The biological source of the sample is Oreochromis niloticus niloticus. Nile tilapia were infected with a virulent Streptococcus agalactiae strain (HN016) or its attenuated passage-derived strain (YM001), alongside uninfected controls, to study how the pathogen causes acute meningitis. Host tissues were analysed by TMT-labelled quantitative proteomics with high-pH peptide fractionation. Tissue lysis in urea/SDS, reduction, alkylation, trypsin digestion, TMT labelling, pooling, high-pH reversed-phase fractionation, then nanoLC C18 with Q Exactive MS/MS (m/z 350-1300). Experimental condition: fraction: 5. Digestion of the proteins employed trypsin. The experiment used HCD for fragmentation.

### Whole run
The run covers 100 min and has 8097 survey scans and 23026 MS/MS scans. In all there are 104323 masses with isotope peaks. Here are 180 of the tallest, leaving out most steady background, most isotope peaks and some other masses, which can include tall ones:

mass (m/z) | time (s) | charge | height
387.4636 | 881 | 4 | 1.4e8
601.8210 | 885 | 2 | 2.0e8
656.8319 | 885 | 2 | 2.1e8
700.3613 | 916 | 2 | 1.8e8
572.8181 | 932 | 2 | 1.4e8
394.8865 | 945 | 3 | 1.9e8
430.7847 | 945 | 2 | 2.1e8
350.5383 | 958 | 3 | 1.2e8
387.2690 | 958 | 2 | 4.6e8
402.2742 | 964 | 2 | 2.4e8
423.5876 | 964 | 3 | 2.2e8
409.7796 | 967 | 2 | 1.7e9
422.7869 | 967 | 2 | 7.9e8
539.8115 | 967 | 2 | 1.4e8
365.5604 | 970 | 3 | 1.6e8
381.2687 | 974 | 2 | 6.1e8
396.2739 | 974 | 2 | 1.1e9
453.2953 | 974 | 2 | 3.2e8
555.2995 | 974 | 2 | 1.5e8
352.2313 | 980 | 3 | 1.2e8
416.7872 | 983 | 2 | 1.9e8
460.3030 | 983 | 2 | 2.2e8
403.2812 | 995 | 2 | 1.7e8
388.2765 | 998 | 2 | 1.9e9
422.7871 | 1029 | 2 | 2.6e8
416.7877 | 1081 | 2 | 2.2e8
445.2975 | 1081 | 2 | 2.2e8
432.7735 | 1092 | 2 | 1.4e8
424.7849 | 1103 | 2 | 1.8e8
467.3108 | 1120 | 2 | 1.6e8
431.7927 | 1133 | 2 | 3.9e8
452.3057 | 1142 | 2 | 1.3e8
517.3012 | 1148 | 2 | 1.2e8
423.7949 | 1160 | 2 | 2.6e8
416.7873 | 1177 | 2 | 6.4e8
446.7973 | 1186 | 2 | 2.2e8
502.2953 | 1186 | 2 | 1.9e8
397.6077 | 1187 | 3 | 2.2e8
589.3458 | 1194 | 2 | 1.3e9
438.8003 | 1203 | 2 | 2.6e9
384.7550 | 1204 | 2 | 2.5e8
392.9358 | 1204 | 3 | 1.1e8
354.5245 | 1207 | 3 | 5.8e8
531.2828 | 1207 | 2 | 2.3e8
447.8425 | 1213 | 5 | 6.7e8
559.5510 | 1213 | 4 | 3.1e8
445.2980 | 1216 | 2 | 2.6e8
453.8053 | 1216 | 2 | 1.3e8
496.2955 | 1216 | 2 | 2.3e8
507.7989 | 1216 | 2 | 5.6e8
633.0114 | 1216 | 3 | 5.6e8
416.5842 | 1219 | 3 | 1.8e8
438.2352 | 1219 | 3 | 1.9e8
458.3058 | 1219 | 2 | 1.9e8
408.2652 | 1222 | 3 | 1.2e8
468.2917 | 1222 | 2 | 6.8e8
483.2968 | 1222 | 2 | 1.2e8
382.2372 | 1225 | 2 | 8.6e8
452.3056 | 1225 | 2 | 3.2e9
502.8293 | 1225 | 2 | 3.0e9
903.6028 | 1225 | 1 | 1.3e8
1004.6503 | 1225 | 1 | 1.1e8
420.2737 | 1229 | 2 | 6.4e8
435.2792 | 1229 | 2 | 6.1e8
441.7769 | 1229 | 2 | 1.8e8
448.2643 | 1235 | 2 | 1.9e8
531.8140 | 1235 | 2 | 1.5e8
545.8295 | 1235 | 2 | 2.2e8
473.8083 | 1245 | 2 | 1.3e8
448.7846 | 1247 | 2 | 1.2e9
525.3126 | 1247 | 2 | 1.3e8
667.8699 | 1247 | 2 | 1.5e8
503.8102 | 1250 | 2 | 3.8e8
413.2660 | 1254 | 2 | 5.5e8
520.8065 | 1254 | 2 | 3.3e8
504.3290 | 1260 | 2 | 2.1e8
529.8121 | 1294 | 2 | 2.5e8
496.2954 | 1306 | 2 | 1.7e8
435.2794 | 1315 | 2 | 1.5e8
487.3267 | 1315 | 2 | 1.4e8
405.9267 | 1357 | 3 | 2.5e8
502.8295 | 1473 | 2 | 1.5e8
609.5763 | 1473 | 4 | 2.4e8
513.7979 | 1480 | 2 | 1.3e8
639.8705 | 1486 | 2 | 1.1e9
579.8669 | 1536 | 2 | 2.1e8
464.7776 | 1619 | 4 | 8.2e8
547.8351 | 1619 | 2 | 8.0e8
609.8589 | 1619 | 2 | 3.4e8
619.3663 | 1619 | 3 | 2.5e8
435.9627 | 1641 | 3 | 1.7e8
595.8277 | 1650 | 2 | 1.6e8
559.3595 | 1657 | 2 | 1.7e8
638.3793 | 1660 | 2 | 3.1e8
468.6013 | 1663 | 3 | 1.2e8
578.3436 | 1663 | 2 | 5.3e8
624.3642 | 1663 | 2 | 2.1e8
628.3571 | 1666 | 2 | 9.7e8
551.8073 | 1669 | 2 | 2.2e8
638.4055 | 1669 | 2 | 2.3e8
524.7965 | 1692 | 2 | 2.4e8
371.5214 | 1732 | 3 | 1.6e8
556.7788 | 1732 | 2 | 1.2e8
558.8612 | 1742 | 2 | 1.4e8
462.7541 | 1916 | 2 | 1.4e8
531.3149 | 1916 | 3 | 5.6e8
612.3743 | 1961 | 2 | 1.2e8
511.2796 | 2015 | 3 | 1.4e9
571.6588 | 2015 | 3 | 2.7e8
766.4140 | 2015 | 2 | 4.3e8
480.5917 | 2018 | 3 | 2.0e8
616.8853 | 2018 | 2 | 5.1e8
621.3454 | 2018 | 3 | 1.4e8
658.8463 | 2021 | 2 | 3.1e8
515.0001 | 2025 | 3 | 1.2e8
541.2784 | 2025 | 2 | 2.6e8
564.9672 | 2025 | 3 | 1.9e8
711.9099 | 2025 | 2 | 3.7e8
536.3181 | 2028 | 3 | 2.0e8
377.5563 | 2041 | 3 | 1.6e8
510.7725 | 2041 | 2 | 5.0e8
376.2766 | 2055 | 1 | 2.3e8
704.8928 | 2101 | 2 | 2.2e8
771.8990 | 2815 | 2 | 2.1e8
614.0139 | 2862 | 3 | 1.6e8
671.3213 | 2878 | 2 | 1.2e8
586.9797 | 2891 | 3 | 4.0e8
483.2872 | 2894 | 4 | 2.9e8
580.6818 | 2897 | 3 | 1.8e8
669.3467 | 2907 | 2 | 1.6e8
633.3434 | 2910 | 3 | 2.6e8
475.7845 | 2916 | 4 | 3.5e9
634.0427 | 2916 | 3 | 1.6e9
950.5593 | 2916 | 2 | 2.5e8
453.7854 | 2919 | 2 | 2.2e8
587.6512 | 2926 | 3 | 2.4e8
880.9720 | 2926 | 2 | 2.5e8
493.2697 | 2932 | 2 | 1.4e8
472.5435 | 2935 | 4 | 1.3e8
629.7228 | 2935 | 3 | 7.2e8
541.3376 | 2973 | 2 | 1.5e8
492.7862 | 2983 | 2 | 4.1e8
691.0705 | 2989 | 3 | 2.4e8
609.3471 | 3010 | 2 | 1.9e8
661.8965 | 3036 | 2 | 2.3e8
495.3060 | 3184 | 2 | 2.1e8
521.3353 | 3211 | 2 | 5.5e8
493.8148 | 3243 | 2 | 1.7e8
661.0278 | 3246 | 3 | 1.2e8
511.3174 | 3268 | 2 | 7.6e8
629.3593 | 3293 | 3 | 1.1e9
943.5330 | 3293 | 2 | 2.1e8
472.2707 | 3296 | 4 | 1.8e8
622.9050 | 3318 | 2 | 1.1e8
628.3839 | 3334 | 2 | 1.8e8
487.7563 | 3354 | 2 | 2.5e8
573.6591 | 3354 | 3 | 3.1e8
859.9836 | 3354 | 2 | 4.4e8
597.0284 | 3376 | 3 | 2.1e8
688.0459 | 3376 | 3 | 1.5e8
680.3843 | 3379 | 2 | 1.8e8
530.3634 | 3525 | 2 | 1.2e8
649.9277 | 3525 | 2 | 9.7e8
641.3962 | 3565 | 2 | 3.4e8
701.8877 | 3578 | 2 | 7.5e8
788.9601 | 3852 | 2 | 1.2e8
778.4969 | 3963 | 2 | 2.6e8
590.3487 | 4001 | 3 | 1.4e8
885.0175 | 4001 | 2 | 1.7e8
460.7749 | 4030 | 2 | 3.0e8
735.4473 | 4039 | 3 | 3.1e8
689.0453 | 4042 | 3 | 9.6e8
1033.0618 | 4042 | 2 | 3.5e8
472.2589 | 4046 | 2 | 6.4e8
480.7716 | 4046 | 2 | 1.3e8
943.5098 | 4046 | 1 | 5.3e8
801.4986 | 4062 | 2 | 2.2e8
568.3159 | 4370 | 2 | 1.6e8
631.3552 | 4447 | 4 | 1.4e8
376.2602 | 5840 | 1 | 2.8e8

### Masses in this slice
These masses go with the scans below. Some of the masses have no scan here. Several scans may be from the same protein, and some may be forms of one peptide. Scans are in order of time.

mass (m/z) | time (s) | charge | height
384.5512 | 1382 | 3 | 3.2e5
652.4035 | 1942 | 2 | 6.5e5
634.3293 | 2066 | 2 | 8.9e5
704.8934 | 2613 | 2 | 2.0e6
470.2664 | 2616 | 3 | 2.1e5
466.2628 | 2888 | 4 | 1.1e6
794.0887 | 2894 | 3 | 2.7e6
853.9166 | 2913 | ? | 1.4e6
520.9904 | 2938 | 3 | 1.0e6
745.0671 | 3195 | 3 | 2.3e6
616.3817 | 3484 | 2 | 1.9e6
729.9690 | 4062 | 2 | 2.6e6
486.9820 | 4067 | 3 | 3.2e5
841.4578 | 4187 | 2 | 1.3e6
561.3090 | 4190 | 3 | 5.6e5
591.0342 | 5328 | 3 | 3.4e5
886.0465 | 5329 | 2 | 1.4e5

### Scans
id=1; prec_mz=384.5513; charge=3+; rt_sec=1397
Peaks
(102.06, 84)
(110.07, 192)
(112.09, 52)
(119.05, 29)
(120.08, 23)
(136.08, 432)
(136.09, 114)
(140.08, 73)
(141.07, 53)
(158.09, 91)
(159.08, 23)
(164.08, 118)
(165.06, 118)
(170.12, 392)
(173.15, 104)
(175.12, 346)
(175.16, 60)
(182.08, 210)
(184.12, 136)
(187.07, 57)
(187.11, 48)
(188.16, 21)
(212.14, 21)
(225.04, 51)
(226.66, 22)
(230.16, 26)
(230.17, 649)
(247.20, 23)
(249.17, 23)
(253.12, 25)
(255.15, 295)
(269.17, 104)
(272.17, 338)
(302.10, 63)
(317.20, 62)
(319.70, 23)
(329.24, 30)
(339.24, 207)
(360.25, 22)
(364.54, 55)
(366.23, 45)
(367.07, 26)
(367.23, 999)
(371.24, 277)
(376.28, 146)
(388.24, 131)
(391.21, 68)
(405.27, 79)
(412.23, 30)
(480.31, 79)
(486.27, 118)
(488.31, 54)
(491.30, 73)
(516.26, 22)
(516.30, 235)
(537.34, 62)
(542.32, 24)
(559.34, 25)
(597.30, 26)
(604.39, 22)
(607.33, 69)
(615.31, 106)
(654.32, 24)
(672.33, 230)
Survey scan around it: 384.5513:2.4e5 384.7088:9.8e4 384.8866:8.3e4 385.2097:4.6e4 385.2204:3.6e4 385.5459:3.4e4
Potential peptides:
1. (tmt)-HLGEDVPR (almost certain)
Fragment assignments: {"102.06": "immonium E", "110.07": "immonium H", "112.09": "immonium R-NH3", "158.09": "y1-NH3", "159.08": "internal GE-CO", "175.12": "y1", "184.12": "b1^2", "187.07": "internal GE", "230.17": "intact tag", "255.15": "y2-NH3", "269.17": "b3^2", "272.17": "y2", "302.10": "internal GED", "339.24": "a1", "367.23": "b1", "371.24": "y3", "391.21": "b5^2", "480.31": "b2", "486.27": "y4", "537.34": "b3", "597.30": "y5-H2O", "615.31": "y5", "654.32": "y6-H2O", "672.33": "y6"}

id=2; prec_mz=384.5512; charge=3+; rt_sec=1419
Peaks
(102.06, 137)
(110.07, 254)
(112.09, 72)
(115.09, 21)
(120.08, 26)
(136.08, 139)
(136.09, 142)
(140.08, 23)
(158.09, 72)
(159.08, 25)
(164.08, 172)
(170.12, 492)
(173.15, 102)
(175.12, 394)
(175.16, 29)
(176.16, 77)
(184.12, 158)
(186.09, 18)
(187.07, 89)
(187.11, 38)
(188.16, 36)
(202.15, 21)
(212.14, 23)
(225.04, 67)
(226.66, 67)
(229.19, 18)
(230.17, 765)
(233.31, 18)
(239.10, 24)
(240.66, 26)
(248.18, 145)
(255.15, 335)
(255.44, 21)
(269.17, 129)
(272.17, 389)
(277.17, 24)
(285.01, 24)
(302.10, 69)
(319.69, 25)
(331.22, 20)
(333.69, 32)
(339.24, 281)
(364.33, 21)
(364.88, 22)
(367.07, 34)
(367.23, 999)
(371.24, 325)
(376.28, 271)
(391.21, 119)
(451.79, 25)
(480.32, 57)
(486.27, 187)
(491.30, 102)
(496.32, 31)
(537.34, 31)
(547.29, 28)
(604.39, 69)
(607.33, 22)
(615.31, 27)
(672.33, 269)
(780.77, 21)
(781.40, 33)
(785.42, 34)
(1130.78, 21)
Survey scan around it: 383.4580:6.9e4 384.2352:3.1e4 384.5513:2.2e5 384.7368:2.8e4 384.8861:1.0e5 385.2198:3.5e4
Same precursor as scan 1 and at about the same time. The peaks in common include that scan's b3^2, b5^2, y1, y2, y3, y4, y5 and y6.
Potential peptides:
1. (tmt)-HLGEDVPR (almost certain)
Fragment assignments: {"102.06": "immonium E", "110.07": "immonium H", "112.09": "immonium R-NH3", "158.09": "y1-NH3", "159.08": "internal GE-CO", "175.12": "y1", "184.12": "b1^2", "187.07": "internal GE", "230.17": "intact tag", "240.66": "b2^2", "255.15": "y2-NH3", "269.17": "b3^2", "272.17": "y2", "302.10": "internal GED", "333.69": "b4^2", "339.24": "a1", "367.23": "b1", "371.24": "y3", "391.21": "b5^2", "480.32": "b2", "486.27": "y4", "537.34": "b3", "615.31": "y5", "672.33": "y6", "781.40": "b5", "785.42": "y7"}

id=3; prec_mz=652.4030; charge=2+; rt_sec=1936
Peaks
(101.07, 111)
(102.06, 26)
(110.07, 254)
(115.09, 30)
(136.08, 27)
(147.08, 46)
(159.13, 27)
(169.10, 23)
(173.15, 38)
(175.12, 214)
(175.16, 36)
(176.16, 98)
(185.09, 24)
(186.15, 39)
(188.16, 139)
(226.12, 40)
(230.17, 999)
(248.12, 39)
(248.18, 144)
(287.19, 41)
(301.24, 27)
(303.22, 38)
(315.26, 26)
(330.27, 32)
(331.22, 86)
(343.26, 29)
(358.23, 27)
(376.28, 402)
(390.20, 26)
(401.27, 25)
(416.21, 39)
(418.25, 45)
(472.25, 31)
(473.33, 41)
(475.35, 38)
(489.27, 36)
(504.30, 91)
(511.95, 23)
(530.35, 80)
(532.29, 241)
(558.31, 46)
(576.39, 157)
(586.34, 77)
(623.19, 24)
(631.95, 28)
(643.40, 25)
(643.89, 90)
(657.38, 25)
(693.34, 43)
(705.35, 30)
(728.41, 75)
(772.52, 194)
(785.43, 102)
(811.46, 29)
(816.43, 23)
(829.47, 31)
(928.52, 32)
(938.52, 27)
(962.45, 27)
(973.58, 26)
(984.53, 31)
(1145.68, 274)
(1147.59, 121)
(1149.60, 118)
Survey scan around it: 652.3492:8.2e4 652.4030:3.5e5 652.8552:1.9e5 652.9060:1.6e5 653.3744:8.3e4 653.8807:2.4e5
Potential peptides:
1. (tmt)-TSNPVTVK(tmt) (almost certain)
Fragment assignments: {"230.17": "intact tag", "303.22": "a1", "331.22": "b1", "376.28": "y1", "418.25": "b2", "475.35": "y2", "504.30": "a3", "532.29": "b3", "576.39": "y3", "643.40": "p-H2O^2", "643.89": "p-NH3^2", "728.41": "b5", "772.52": "y5", "811.46": "b6-H2O", "829.47": "b6", "928.52": "b7", "973.58": "y7"}

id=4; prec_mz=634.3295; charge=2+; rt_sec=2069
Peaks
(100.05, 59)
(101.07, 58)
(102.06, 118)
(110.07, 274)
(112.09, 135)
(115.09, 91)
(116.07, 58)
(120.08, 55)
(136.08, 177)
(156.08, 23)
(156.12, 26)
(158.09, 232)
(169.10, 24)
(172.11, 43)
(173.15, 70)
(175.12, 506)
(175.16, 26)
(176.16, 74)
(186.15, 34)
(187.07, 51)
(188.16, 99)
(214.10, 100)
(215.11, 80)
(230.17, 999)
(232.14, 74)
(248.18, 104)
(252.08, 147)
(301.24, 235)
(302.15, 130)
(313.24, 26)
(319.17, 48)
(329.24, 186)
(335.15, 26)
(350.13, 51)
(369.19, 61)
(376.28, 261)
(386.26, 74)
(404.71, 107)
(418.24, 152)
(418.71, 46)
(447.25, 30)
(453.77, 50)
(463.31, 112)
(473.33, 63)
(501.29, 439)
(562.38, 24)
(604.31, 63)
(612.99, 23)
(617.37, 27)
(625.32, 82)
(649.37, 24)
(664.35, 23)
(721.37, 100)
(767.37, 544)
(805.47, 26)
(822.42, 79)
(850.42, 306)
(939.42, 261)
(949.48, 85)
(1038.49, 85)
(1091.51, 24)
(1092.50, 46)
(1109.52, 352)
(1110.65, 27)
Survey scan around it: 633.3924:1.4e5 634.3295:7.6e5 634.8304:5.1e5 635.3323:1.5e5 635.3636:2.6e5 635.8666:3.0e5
Potential peptides:
1. (tmt)-VGDYGEVSGR (almost certain)
Fragment assignments: {"102.06": "immonium E", "112.09": "immonium R-NH3", "136.08": "immonium Y", "158.09": "y1-NH3", "175.12": "y1", "187.07": "internal GE", "215.11": "y2-NH3", "230.17": "intact tag", "232.14": "y2", "301.24": "a1", "302.15": "y3-NH3", "319.17": "y3", "329.24": "b1", "350.13": "internal YGE", "386.26": "b2", "418.24": "y4", "501.29": "b3", "604.31": "y6", "625.32": "p-H2O^2", "664.35": "b4", "721.37": "b5", "767.37": "y7", "822.42": "a6", "850.42": "b6", "939.42": "y9", "949.48": "b7"}

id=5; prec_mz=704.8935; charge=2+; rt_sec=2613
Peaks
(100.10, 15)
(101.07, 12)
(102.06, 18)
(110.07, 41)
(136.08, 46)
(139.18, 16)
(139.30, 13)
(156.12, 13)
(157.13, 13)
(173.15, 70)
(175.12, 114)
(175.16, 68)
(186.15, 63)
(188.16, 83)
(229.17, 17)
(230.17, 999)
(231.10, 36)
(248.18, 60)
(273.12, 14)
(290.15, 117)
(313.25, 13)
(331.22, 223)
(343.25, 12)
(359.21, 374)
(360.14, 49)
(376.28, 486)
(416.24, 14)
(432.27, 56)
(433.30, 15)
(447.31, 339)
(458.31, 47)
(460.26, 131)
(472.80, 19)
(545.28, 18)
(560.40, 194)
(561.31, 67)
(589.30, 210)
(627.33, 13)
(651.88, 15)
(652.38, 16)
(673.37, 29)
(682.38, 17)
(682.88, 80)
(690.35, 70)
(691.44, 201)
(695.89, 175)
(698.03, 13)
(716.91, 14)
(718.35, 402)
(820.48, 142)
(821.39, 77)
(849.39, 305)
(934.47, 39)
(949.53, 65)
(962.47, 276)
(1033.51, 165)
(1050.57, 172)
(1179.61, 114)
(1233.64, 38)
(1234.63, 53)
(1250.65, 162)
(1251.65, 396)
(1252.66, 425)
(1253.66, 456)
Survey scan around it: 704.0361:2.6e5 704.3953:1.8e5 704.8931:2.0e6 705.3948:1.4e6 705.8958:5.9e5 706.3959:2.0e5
Potential peptides:
1. (tmt)-ETEEMLAK(tmt) (almost certain)
Fragment assignments: {"102.06": "immonium E", "230.17": "intact tag", "231.10": "internal TE", "331.22": "a1", "359.21": "b1", "360.14": "internal TEE", "376.28": "y1", "432.27": "a2", "447.31": "y2", "460.26": "b2", "560.40": "y3", "561.31": "a3", "589.30": "b3", "690.35": "a4", "691.44": "y4", "695.89": "p-H2O^2", "718.35": "b4", "820.48": "y5", "821.39": "a5", "849.39": "b5", "934.47": "a6", "949.53": "y6", "962.47": "b6", "1033.51": "b7", "1050.57": "y7"}

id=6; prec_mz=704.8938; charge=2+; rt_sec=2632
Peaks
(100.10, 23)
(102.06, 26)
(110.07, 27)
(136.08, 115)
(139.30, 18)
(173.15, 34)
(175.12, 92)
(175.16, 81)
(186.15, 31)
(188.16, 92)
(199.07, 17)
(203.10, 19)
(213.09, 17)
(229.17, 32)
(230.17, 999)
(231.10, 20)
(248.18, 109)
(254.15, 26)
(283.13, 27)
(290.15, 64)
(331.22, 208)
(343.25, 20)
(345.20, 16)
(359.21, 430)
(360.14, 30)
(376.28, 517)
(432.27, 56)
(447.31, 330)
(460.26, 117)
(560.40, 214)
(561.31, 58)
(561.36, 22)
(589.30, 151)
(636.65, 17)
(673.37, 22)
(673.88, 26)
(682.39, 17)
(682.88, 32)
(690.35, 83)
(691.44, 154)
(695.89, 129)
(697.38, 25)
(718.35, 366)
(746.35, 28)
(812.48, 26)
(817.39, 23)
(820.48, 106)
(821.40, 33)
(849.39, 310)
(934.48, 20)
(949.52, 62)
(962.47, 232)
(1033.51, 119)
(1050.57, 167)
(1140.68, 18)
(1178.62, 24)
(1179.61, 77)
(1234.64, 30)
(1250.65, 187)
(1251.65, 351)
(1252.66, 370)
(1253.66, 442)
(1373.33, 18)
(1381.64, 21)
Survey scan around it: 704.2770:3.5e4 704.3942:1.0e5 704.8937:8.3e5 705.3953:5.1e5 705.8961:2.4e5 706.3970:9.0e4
Same precursor as scan 5 and at about the same time. The peaks in common include scan 5's b7, y1, y2, y3, y4, y5, y6 and y7.
Potential peptides:
1. (tmt)-ETEEMLAK(tmt) (almost certain)
Fragment assignments: {"102.06": "immonium E", "203.10": "internal TE-CO", "213.09": "internal TE-H2O", "230.17": "intact tag", "231.10": "internal TE", "331.22": "a1", "359.21": "b1", "360.14": "internal TEE", "376.28": "y1", "432.27": "a2", "447.31": "y2", "460.26": "b2", "560.40": "y3", "561.31": "a3", "589.30": "b3", "690.35": "a4", "691.44": "y4", "695.89": "p-H2O^2", "718.35": "b4", "820.48": "y5", "821.40": "a5", "849.39": "b5", "934.48": "a6", "949.52": "y6", "962.47": "b6", "1033.51": "b7", "1050.57": "y7"}

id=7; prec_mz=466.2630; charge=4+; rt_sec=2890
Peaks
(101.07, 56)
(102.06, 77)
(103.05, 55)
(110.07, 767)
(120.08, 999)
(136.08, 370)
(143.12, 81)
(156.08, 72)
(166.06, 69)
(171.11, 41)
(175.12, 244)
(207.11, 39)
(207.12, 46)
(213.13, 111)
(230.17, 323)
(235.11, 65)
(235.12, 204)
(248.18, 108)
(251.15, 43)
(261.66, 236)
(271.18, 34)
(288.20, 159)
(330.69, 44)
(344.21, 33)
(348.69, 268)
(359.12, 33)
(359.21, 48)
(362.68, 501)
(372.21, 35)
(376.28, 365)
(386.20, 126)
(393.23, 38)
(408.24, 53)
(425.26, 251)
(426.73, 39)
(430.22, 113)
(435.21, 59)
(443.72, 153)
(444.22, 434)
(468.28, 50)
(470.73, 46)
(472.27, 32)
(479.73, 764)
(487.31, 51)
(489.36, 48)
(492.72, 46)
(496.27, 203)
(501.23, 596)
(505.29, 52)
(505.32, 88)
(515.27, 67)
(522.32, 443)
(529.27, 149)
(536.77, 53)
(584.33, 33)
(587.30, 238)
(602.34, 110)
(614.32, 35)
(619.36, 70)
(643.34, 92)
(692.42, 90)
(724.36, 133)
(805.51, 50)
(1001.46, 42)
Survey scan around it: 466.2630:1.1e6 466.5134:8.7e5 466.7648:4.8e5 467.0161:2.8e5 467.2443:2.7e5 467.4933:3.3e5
Potential peptides:
1. (tmt)-NQDHYAVLGLPHLR (almost certain)
Fragment assignments: {"101.07": "immonium Q", "110.07": "immonium H", "136.08": "immonium Y", "143.12": "internal AV-CO", "171.11": "internal AV", "175.12": "y1", "207.11": "internal YA-CO", "207.12": "internal PH-CO", "213.13": "y3^2", "230.17": "intact tag", "235.11": "internal YA", "235.12": "internal PH", "251.15": "internal HL", "261.66": "y4^2", "271.18": "y2-NH3", "288.20": "y2", "344.21": "b1", "362.68": "b4^2", "408.24": "y3-NH3", "425.26": "y3", "435.21": "b5-H2O^2", "444.22": "b5^2", "470.73": "b6-H2O^2", "472.27": "b2", "479.73": "b6^2", "505.29": "y4-NH3", "522.32": "y4", "529.27": "b7^2", "587.30": "b3", "614.32": "b9^2", "692.42": "y6", "724.36": "b4", "805.51": "y7"}

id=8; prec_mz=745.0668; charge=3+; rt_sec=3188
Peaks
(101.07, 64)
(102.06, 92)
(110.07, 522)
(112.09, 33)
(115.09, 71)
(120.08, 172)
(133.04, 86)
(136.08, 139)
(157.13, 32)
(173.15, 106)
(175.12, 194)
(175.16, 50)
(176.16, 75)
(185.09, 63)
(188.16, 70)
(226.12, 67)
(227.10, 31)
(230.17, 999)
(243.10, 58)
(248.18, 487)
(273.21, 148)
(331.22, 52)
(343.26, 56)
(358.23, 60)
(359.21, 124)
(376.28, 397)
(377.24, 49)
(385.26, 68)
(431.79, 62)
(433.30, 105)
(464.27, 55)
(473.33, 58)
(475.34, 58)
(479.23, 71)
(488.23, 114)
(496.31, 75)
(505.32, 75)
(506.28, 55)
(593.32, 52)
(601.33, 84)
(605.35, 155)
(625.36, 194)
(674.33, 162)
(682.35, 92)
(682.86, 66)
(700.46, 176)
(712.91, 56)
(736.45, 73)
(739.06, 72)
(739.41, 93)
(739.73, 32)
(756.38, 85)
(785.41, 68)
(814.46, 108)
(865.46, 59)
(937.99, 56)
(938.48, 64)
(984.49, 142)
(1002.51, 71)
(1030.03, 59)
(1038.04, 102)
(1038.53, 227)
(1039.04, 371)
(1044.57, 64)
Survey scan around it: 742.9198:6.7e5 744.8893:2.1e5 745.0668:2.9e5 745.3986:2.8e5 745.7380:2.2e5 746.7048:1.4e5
Potential peptides:
1. (tmt)-EFSYLDEEEK(tmt)EK(tmt) (almost certain)
Fragment assignments: {"102.06": "immonium E", "120.08": "immonium F", "136.08": "immonium Y", "230.17": "intact tag", "331.22": "a1", "359.21": "b1", "376.28": "y1", "431.79": "y3^2", "496.31": "y4^2", "505.32": "y2", "506.28": "b2", "593.32": "b3", "625.36": "y6^2", "739.06": "p-H2O^3", "739.41": "y8^2", "756.38": "b4", "937.99": "y11^2", "984.49": "b6"}

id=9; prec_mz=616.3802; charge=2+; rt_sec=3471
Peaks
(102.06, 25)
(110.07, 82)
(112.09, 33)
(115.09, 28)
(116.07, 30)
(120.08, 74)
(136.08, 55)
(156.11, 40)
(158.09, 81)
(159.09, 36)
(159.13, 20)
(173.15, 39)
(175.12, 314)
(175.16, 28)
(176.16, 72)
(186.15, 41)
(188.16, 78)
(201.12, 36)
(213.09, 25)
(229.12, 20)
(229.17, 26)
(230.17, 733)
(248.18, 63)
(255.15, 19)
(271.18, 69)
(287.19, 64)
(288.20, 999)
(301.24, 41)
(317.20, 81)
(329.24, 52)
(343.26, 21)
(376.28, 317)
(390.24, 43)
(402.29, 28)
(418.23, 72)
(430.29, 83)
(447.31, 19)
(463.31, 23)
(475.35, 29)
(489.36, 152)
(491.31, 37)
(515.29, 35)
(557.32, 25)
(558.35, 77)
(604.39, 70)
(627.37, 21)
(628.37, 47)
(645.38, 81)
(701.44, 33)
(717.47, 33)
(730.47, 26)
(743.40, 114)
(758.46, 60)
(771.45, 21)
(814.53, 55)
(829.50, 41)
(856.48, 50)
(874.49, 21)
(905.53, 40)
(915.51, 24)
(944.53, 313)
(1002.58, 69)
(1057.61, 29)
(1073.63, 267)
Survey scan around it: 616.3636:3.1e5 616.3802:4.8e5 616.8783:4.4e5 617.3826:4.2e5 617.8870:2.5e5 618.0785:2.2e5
Potential peptides:
1. (tmt)-PGMLDLK(tmt) (more likely than not)
2. (tmt)-GMPLLDK(tmt) (less likely)
The fragments do not clearly separate these candidates.
Fragment assignments (top candidate): {"230.17": "intact tag", "376.28": "y1", "489.36": "y2", "515.29": "b3", "604.39": "y3", "628.37": "b4", "717.47": "y4", "743.40": "b5", "856.48": "b6", "905.53": "y6"}

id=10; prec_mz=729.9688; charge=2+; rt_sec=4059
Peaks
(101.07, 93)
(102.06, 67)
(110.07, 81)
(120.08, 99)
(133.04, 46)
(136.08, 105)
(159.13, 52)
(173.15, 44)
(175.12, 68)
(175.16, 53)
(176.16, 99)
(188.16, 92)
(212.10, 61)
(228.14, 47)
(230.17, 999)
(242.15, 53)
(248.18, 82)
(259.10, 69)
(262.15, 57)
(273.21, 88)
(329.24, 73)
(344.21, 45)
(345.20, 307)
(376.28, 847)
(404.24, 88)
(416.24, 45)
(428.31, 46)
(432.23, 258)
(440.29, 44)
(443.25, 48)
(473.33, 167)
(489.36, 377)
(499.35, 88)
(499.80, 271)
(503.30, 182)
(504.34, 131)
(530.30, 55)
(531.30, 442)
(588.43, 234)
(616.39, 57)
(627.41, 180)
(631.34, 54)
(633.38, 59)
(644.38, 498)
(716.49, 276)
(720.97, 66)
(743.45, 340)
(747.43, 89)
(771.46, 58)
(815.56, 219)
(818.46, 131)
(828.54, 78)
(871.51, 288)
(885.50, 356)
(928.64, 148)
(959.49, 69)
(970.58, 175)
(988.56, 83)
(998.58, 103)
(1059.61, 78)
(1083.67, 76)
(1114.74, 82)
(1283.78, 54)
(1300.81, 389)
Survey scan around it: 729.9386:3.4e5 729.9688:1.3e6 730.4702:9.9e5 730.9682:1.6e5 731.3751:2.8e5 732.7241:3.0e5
Potential peptides:
1. (tmt)-DSVLVQVLK(tmt) (almost certain)
Fragment assignments: {"101.07": "immonium Q", "228.14": "internal VQ", "230.17": "intact tag", "345.20": "b1", "376.28": "y1", "404.24": "a2", "432.23": "b2", "440.29": "internal VLVQ", "489.36": "y2", "503.30": "a3", "531.30": "b3", "588.43": "y3", "616.39": "a4", "644.38": "b4", "716.49": "y4", "720.97": "p-H2O^2", "743.45": "b5", "815.56": "y5", "871.51": "b6", "928.64": "y6", "970.58": "b7", "1083.67": "b8", "1114.74": "y8"}

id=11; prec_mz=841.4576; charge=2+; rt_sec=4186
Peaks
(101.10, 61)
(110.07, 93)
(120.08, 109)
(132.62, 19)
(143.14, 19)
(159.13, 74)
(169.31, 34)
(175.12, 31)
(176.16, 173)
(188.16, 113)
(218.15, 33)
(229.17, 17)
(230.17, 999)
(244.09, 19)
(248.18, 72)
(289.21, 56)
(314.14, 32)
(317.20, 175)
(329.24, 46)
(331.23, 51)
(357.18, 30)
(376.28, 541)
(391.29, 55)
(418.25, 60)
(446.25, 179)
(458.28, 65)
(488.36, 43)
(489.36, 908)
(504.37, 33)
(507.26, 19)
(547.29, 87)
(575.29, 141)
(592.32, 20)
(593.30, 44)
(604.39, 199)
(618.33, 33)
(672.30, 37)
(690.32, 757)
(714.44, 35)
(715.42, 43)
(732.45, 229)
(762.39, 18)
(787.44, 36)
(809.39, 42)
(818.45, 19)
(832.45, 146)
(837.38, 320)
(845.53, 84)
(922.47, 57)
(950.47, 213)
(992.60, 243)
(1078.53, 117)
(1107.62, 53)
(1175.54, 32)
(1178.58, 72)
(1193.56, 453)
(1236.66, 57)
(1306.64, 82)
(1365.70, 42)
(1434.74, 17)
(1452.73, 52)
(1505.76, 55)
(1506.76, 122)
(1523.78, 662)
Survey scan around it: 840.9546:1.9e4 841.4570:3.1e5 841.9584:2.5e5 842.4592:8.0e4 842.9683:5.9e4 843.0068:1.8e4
Potential peptides:
1. (tmt)-SEEDFIQDLK(tmt) (almost certain)
Fragment assignments: {"120.08": "immonium F", "230.17": "intact tag", "244.09": "internal QD", "289.21": "a1", "317.20": "b1", "357.18": "internal IQD", "376.28": "y1", "418.25": "a2", "446.25": "b2", "489.36": "y2", "547.29": "a3", "575.29": "b3", "604.39": "y3", "672.30": "b4-H2O", "690.32": "b4", "714.44": "y4-H2O", "715.42": "y4-NH3", "732.45": "y4", "809.39": "a5", "832.45": "p-H2O^2", "837.38": "b5", "845.53": "y5", "922.47": "a6", "950.47": "b6", "992.60": "y6", "1078.53": "b7", "1107.62": "y7", "1175.54": "b8-H2O", "1193.56": "b8", "1236.66": "y8", "1306.64": "b9"}

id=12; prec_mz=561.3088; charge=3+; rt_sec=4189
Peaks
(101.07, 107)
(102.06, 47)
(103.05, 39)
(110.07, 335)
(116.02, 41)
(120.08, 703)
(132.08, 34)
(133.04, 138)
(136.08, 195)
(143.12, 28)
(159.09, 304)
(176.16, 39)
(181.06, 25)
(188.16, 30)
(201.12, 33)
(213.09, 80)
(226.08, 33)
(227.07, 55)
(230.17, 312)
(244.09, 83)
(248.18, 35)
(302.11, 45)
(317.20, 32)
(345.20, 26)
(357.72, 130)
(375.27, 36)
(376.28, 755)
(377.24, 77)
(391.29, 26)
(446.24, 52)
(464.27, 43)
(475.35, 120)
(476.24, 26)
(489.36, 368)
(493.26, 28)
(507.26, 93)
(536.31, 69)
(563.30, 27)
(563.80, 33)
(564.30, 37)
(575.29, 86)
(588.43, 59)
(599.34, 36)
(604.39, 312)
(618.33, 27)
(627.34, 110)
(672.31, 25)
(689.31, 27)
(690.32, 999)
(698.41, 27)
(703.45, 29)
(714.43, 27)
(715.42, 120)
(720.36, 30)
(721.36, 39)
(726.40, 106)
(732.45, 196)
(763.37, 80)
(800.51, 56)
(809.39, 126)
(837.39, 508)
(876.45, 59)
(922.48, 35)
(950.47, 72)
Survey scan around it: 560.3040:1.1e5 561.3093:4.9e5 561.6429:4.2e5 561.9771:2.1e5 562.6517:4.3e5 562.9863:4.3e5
The same neutral mass as scan 11, at another charge and at about the same time. Shared peaks include scan 11's b3, b4, b5, b6, y1, y2, y3 and y4.
Potential peptides:
1. (tmt)-SEEDFIQDLK(tmt) (almost certain)
Fragment assignments: {"101.07": "immonium Q", "102.06": "immonium E", "120.08": "immonium F", "230.17": "intact tag", "244.09": "internal QD", "317.20": "b1", "357.72": "y4-H2O^2", "376.28": "y1", "446.24": "b2", "489.36": "y2", "575.29": "b3", "604.39": "y3", "672.31": "b4-H2O", "690.32": "b4", "714.43": "y4-H2O", "715.42": "y4-NH3", "732.45": "y4", "809.39": "a5", "837.39": "b5", "922.48": "a6", "950.47": "b6"}

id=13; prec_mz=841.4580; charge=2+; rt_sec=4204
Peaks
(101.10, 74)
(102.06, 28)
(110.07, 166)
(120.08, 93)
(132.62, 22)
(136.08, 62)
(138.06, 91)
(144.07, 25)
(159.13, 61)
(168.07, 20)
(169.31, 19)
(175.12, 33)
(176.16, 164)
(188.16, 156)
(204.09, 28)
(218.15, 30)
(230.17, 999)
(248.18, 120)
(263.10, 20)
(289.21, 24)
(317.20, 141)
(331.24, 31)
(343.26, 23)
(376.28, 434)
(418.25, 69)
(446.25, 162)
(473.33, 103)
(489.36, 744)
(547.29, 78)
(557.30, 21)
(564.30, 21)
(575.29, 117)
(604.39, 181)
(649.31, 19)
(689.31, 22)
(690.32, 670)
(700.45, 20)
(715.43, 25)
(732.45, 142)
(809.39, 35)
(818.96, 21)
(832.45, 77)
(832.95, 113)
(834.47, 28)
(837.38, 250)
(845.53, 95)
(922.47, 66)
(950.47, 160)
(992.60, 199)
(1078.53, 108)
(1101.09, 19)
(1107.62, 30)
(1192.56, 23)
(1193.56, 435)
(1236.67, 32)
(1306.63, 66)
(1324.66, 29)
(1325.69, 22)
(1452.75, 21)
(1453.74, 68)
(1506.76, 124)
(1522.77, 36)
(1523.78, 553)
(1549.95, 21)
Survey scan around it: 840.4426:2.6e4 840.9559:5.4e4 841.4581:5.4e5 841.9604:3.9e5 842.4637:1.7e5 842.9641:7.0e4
The same precursor as scan 11 and at about the same time. The peaks in common include scan 11's y1, y2, y3, y4, y5, y6, y7 and y8.
Potential peptides:
1. (tmt)-SEEDFIQDLK(tmt) (almost certain)
Fragment assignments: {"102.06": "immonium E", "120.08": "immonium F", "230.17": "intact tag", "263.10": "internal DF", "289.21": "a1", "317.20": "b1", "376.28": "y1", "418.25": "a2", "446.25": "b2", "489.36": "y2", "547.29": "a3", "575.29": "b3", "604.39": "y3", "690.32": "b4", "715.43": "y4-NH3", "732.45": "y4", "809.39": "a5", "832.45": "p-H2O^2", "832.95": "p-NH3^2", "837.38": "b5", "845.53": "y5", "922.47": "a6", "950.47": "b6", "992.60": "y6", "1078.53": "b7", "1107.62": "y7", "1193.56": "b8", "1236.67": "y8", "1306.63": "b9"}

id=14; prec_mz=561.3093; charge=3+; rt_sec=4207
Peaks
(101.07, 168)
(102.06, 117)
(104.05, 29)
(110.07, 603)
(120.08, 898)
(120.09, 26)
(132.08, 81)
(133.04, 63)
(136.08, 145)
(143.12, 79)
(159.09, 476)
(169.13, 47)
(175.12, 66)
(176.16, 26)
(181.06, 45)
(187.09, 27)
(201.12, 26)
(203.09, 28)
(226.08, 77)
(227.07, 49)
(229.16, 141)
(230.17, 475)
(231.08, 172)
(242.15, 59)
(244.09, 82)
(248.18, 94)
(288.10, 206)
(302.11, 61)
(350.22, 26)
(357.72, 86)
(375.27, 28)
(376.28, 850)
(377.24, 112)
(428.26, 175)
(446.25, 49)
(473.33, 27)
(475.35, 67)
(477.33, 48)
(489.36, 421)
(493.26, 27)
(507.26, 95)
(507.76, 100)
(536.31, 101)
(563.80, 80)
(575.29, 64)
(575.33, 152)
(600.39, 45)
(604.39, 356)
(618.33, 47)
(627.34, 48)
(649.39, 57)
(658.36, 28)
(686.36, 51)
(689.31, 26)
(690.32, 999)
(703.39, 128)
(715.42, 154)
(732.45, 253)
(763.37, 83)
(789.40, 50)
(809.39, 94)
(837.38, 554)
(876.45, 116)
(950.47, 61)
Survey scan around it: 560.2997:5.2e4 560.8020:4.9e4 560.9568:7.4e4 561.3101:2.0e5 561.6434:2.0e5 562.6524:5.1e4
The same precursor as scan 12 and at about the same time. Recurring here: scan 12's b3, b4, b5, b6, y1, y2, y3 and y4.
Potential peptides:
1. (tmt)-SEEDFIQDLK(tmt) (almost certain)
Fragment assignments: {"101.07": "immonium Q", "102.06": "immonium E", "120.08": "immonium F", "230.17": "intact tag", "242.15": "internal IQ", "244.09": "internal QD", "357.72": "y4-H2O^2", "376.28": "y1", "446.25": "b2", "489.36": "y2", "575.29": "b3", "604.39": "y3", "690.32": "b4", "715.42": "y4-NH3", "732.45": "y4", "809.39": "a5", "837.38": "b5", "950.47": "b6"}

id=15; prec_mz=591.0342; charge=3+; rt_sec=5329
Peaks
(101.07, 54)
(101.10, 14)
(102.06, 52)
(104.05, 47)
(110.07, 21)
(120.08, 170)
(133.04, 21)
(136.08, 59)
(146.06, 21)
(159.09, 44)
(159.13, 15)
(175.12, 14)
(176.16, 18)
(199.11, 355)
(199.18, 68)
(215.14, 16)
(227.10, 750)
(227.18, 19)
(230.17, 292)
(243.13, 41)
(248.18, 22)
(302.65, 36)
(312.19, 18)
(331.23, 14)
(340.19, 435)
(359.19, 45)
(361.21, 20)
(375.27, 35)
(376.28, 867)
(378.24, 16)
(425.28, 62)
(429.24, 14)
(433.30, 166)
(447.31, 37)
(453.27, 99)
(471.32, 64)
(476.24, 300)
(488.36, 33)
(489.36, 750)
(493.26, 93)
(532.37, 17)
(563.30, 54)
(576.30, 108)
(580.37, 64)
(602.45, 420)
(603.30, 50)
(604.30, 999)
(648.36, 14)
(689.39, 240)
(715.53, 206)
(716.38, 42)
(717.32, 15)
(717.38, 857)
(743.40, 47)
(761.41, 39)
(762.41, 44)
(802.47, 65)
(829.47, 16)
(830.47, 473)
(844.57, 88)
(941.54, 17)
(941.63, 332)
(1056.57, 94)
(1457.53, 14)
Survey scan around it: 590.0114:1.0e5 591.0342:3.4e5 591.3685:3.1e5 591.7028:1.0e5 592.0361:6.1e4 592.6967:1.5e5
Potential peptides:
1. (tmt)-MDQIIPELLIK(tmt) (almost certain)
Fragment assignments: {"101.07": "immonium Q", "102.06": "immonium E", "104.05": "immonium M", "199.11": "internal PE-CO", "199.18": "internal II-CO", "215.14": "internal EL-CO", "227.10": "internal PE", "227.18": "internal II", "230.17": "intact tag", "243.13": "internal EL", "340.19": "internal IPE", "361.21": "b1", "376.28": "y1", "453.27": "internal IIPE", "471.32": "y6^2", "476.24": "b2", "489.36": "y2", "576.30": "a3", "602.45": "y3", "604.30": "b3", "689.39": "a4", "715.53": "y4", "717.38": "b4", "802.47": "a5", "830.47": "b5", "844.57": "y5", "941.63": "y6", "1056.57": "b7"}

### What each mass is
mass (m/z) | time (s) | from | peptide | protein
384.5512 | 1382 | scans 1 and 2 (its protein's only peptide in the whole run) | (tmt)-HLGEDVPR | CMPK2 (rests on one peptide)
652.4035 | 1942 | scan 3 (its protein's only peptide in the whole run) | (tmt)-TSNPVTVK(tmt) | Ig-like domain-containing protein (A0A669BGY0) (rests on one peptide)
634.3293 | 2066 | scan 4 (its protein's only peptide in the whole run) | (tmt)-VGDYGEVSGR | Cathepsin Z (I3KQ48) (rests on one peptide)
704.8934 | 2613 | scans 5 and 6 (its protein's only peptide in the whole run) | (tmt)-ETEEMLAK(tmt) | chmp4ba (rests on one peptide)
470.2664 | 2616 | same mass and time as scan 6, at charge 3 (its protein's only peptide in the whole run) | (tmt)-ETEEMLAK(tmt) | chmp4ba (rests on one peptide)
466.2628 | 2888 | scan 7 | (tmt)-NQDHYAVLGLPHLR | DNAJC2
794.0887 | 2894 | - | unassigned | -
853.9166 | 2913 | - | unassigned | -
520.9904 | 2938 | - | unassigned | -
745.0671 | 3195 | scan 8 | (tmt)-EFSYLDEEEK(tmt)EK(tmt) | DNAJC2
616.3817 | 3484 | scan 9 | (tmt)-PGMLDLK(tmt) (uncertain) | -
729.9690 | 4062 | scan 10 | (tmt)-DSVLVQVLK(tmt) | Fatty-acid amide hydrolase 1 (A0A669CKH3)
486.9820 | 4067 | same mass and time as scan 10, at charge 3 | (tmt)-DSVLVQVLK(tmt) | Fatty-acid amide hydrolase 1 (A0A669CKH3)
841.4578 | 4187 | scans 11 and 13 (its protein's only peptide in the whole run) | (tmt)-SEEDFIQDLK(tmt) | ENDOU (rests on one peptide)
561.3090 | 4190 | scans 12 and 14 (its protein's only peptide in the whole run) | (tmt)-SEEDFIQDLK(tmt) | ENDOU (rests on one peptide)
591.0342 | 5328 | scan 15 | (tmt)-MDQIIPELLIK(tmt) | Fatty-acid amide hydrolase 1 (A0A669CKH3)
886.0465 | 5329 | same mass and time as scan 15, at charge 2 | (tmt)-MDQIIPELLIK(tmt) | Fatty-acid amide hydrolase 1 (A0A669CKH3)

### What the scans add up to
- Scans 7 and 8: 2 peptides of DnaJ homolog subfamily C member 2 (DNAJC2, A0A669BPD8). These scans cover residues 84-97 and 224-235 of its 633 residues.
- Scans 10 and 15: 2 peptides of Fatty-acid amide hydrolase 1 (LOC109196923, A0A669CKH3). These scans cover residues 183-191 and 380-390 of its 586 residues.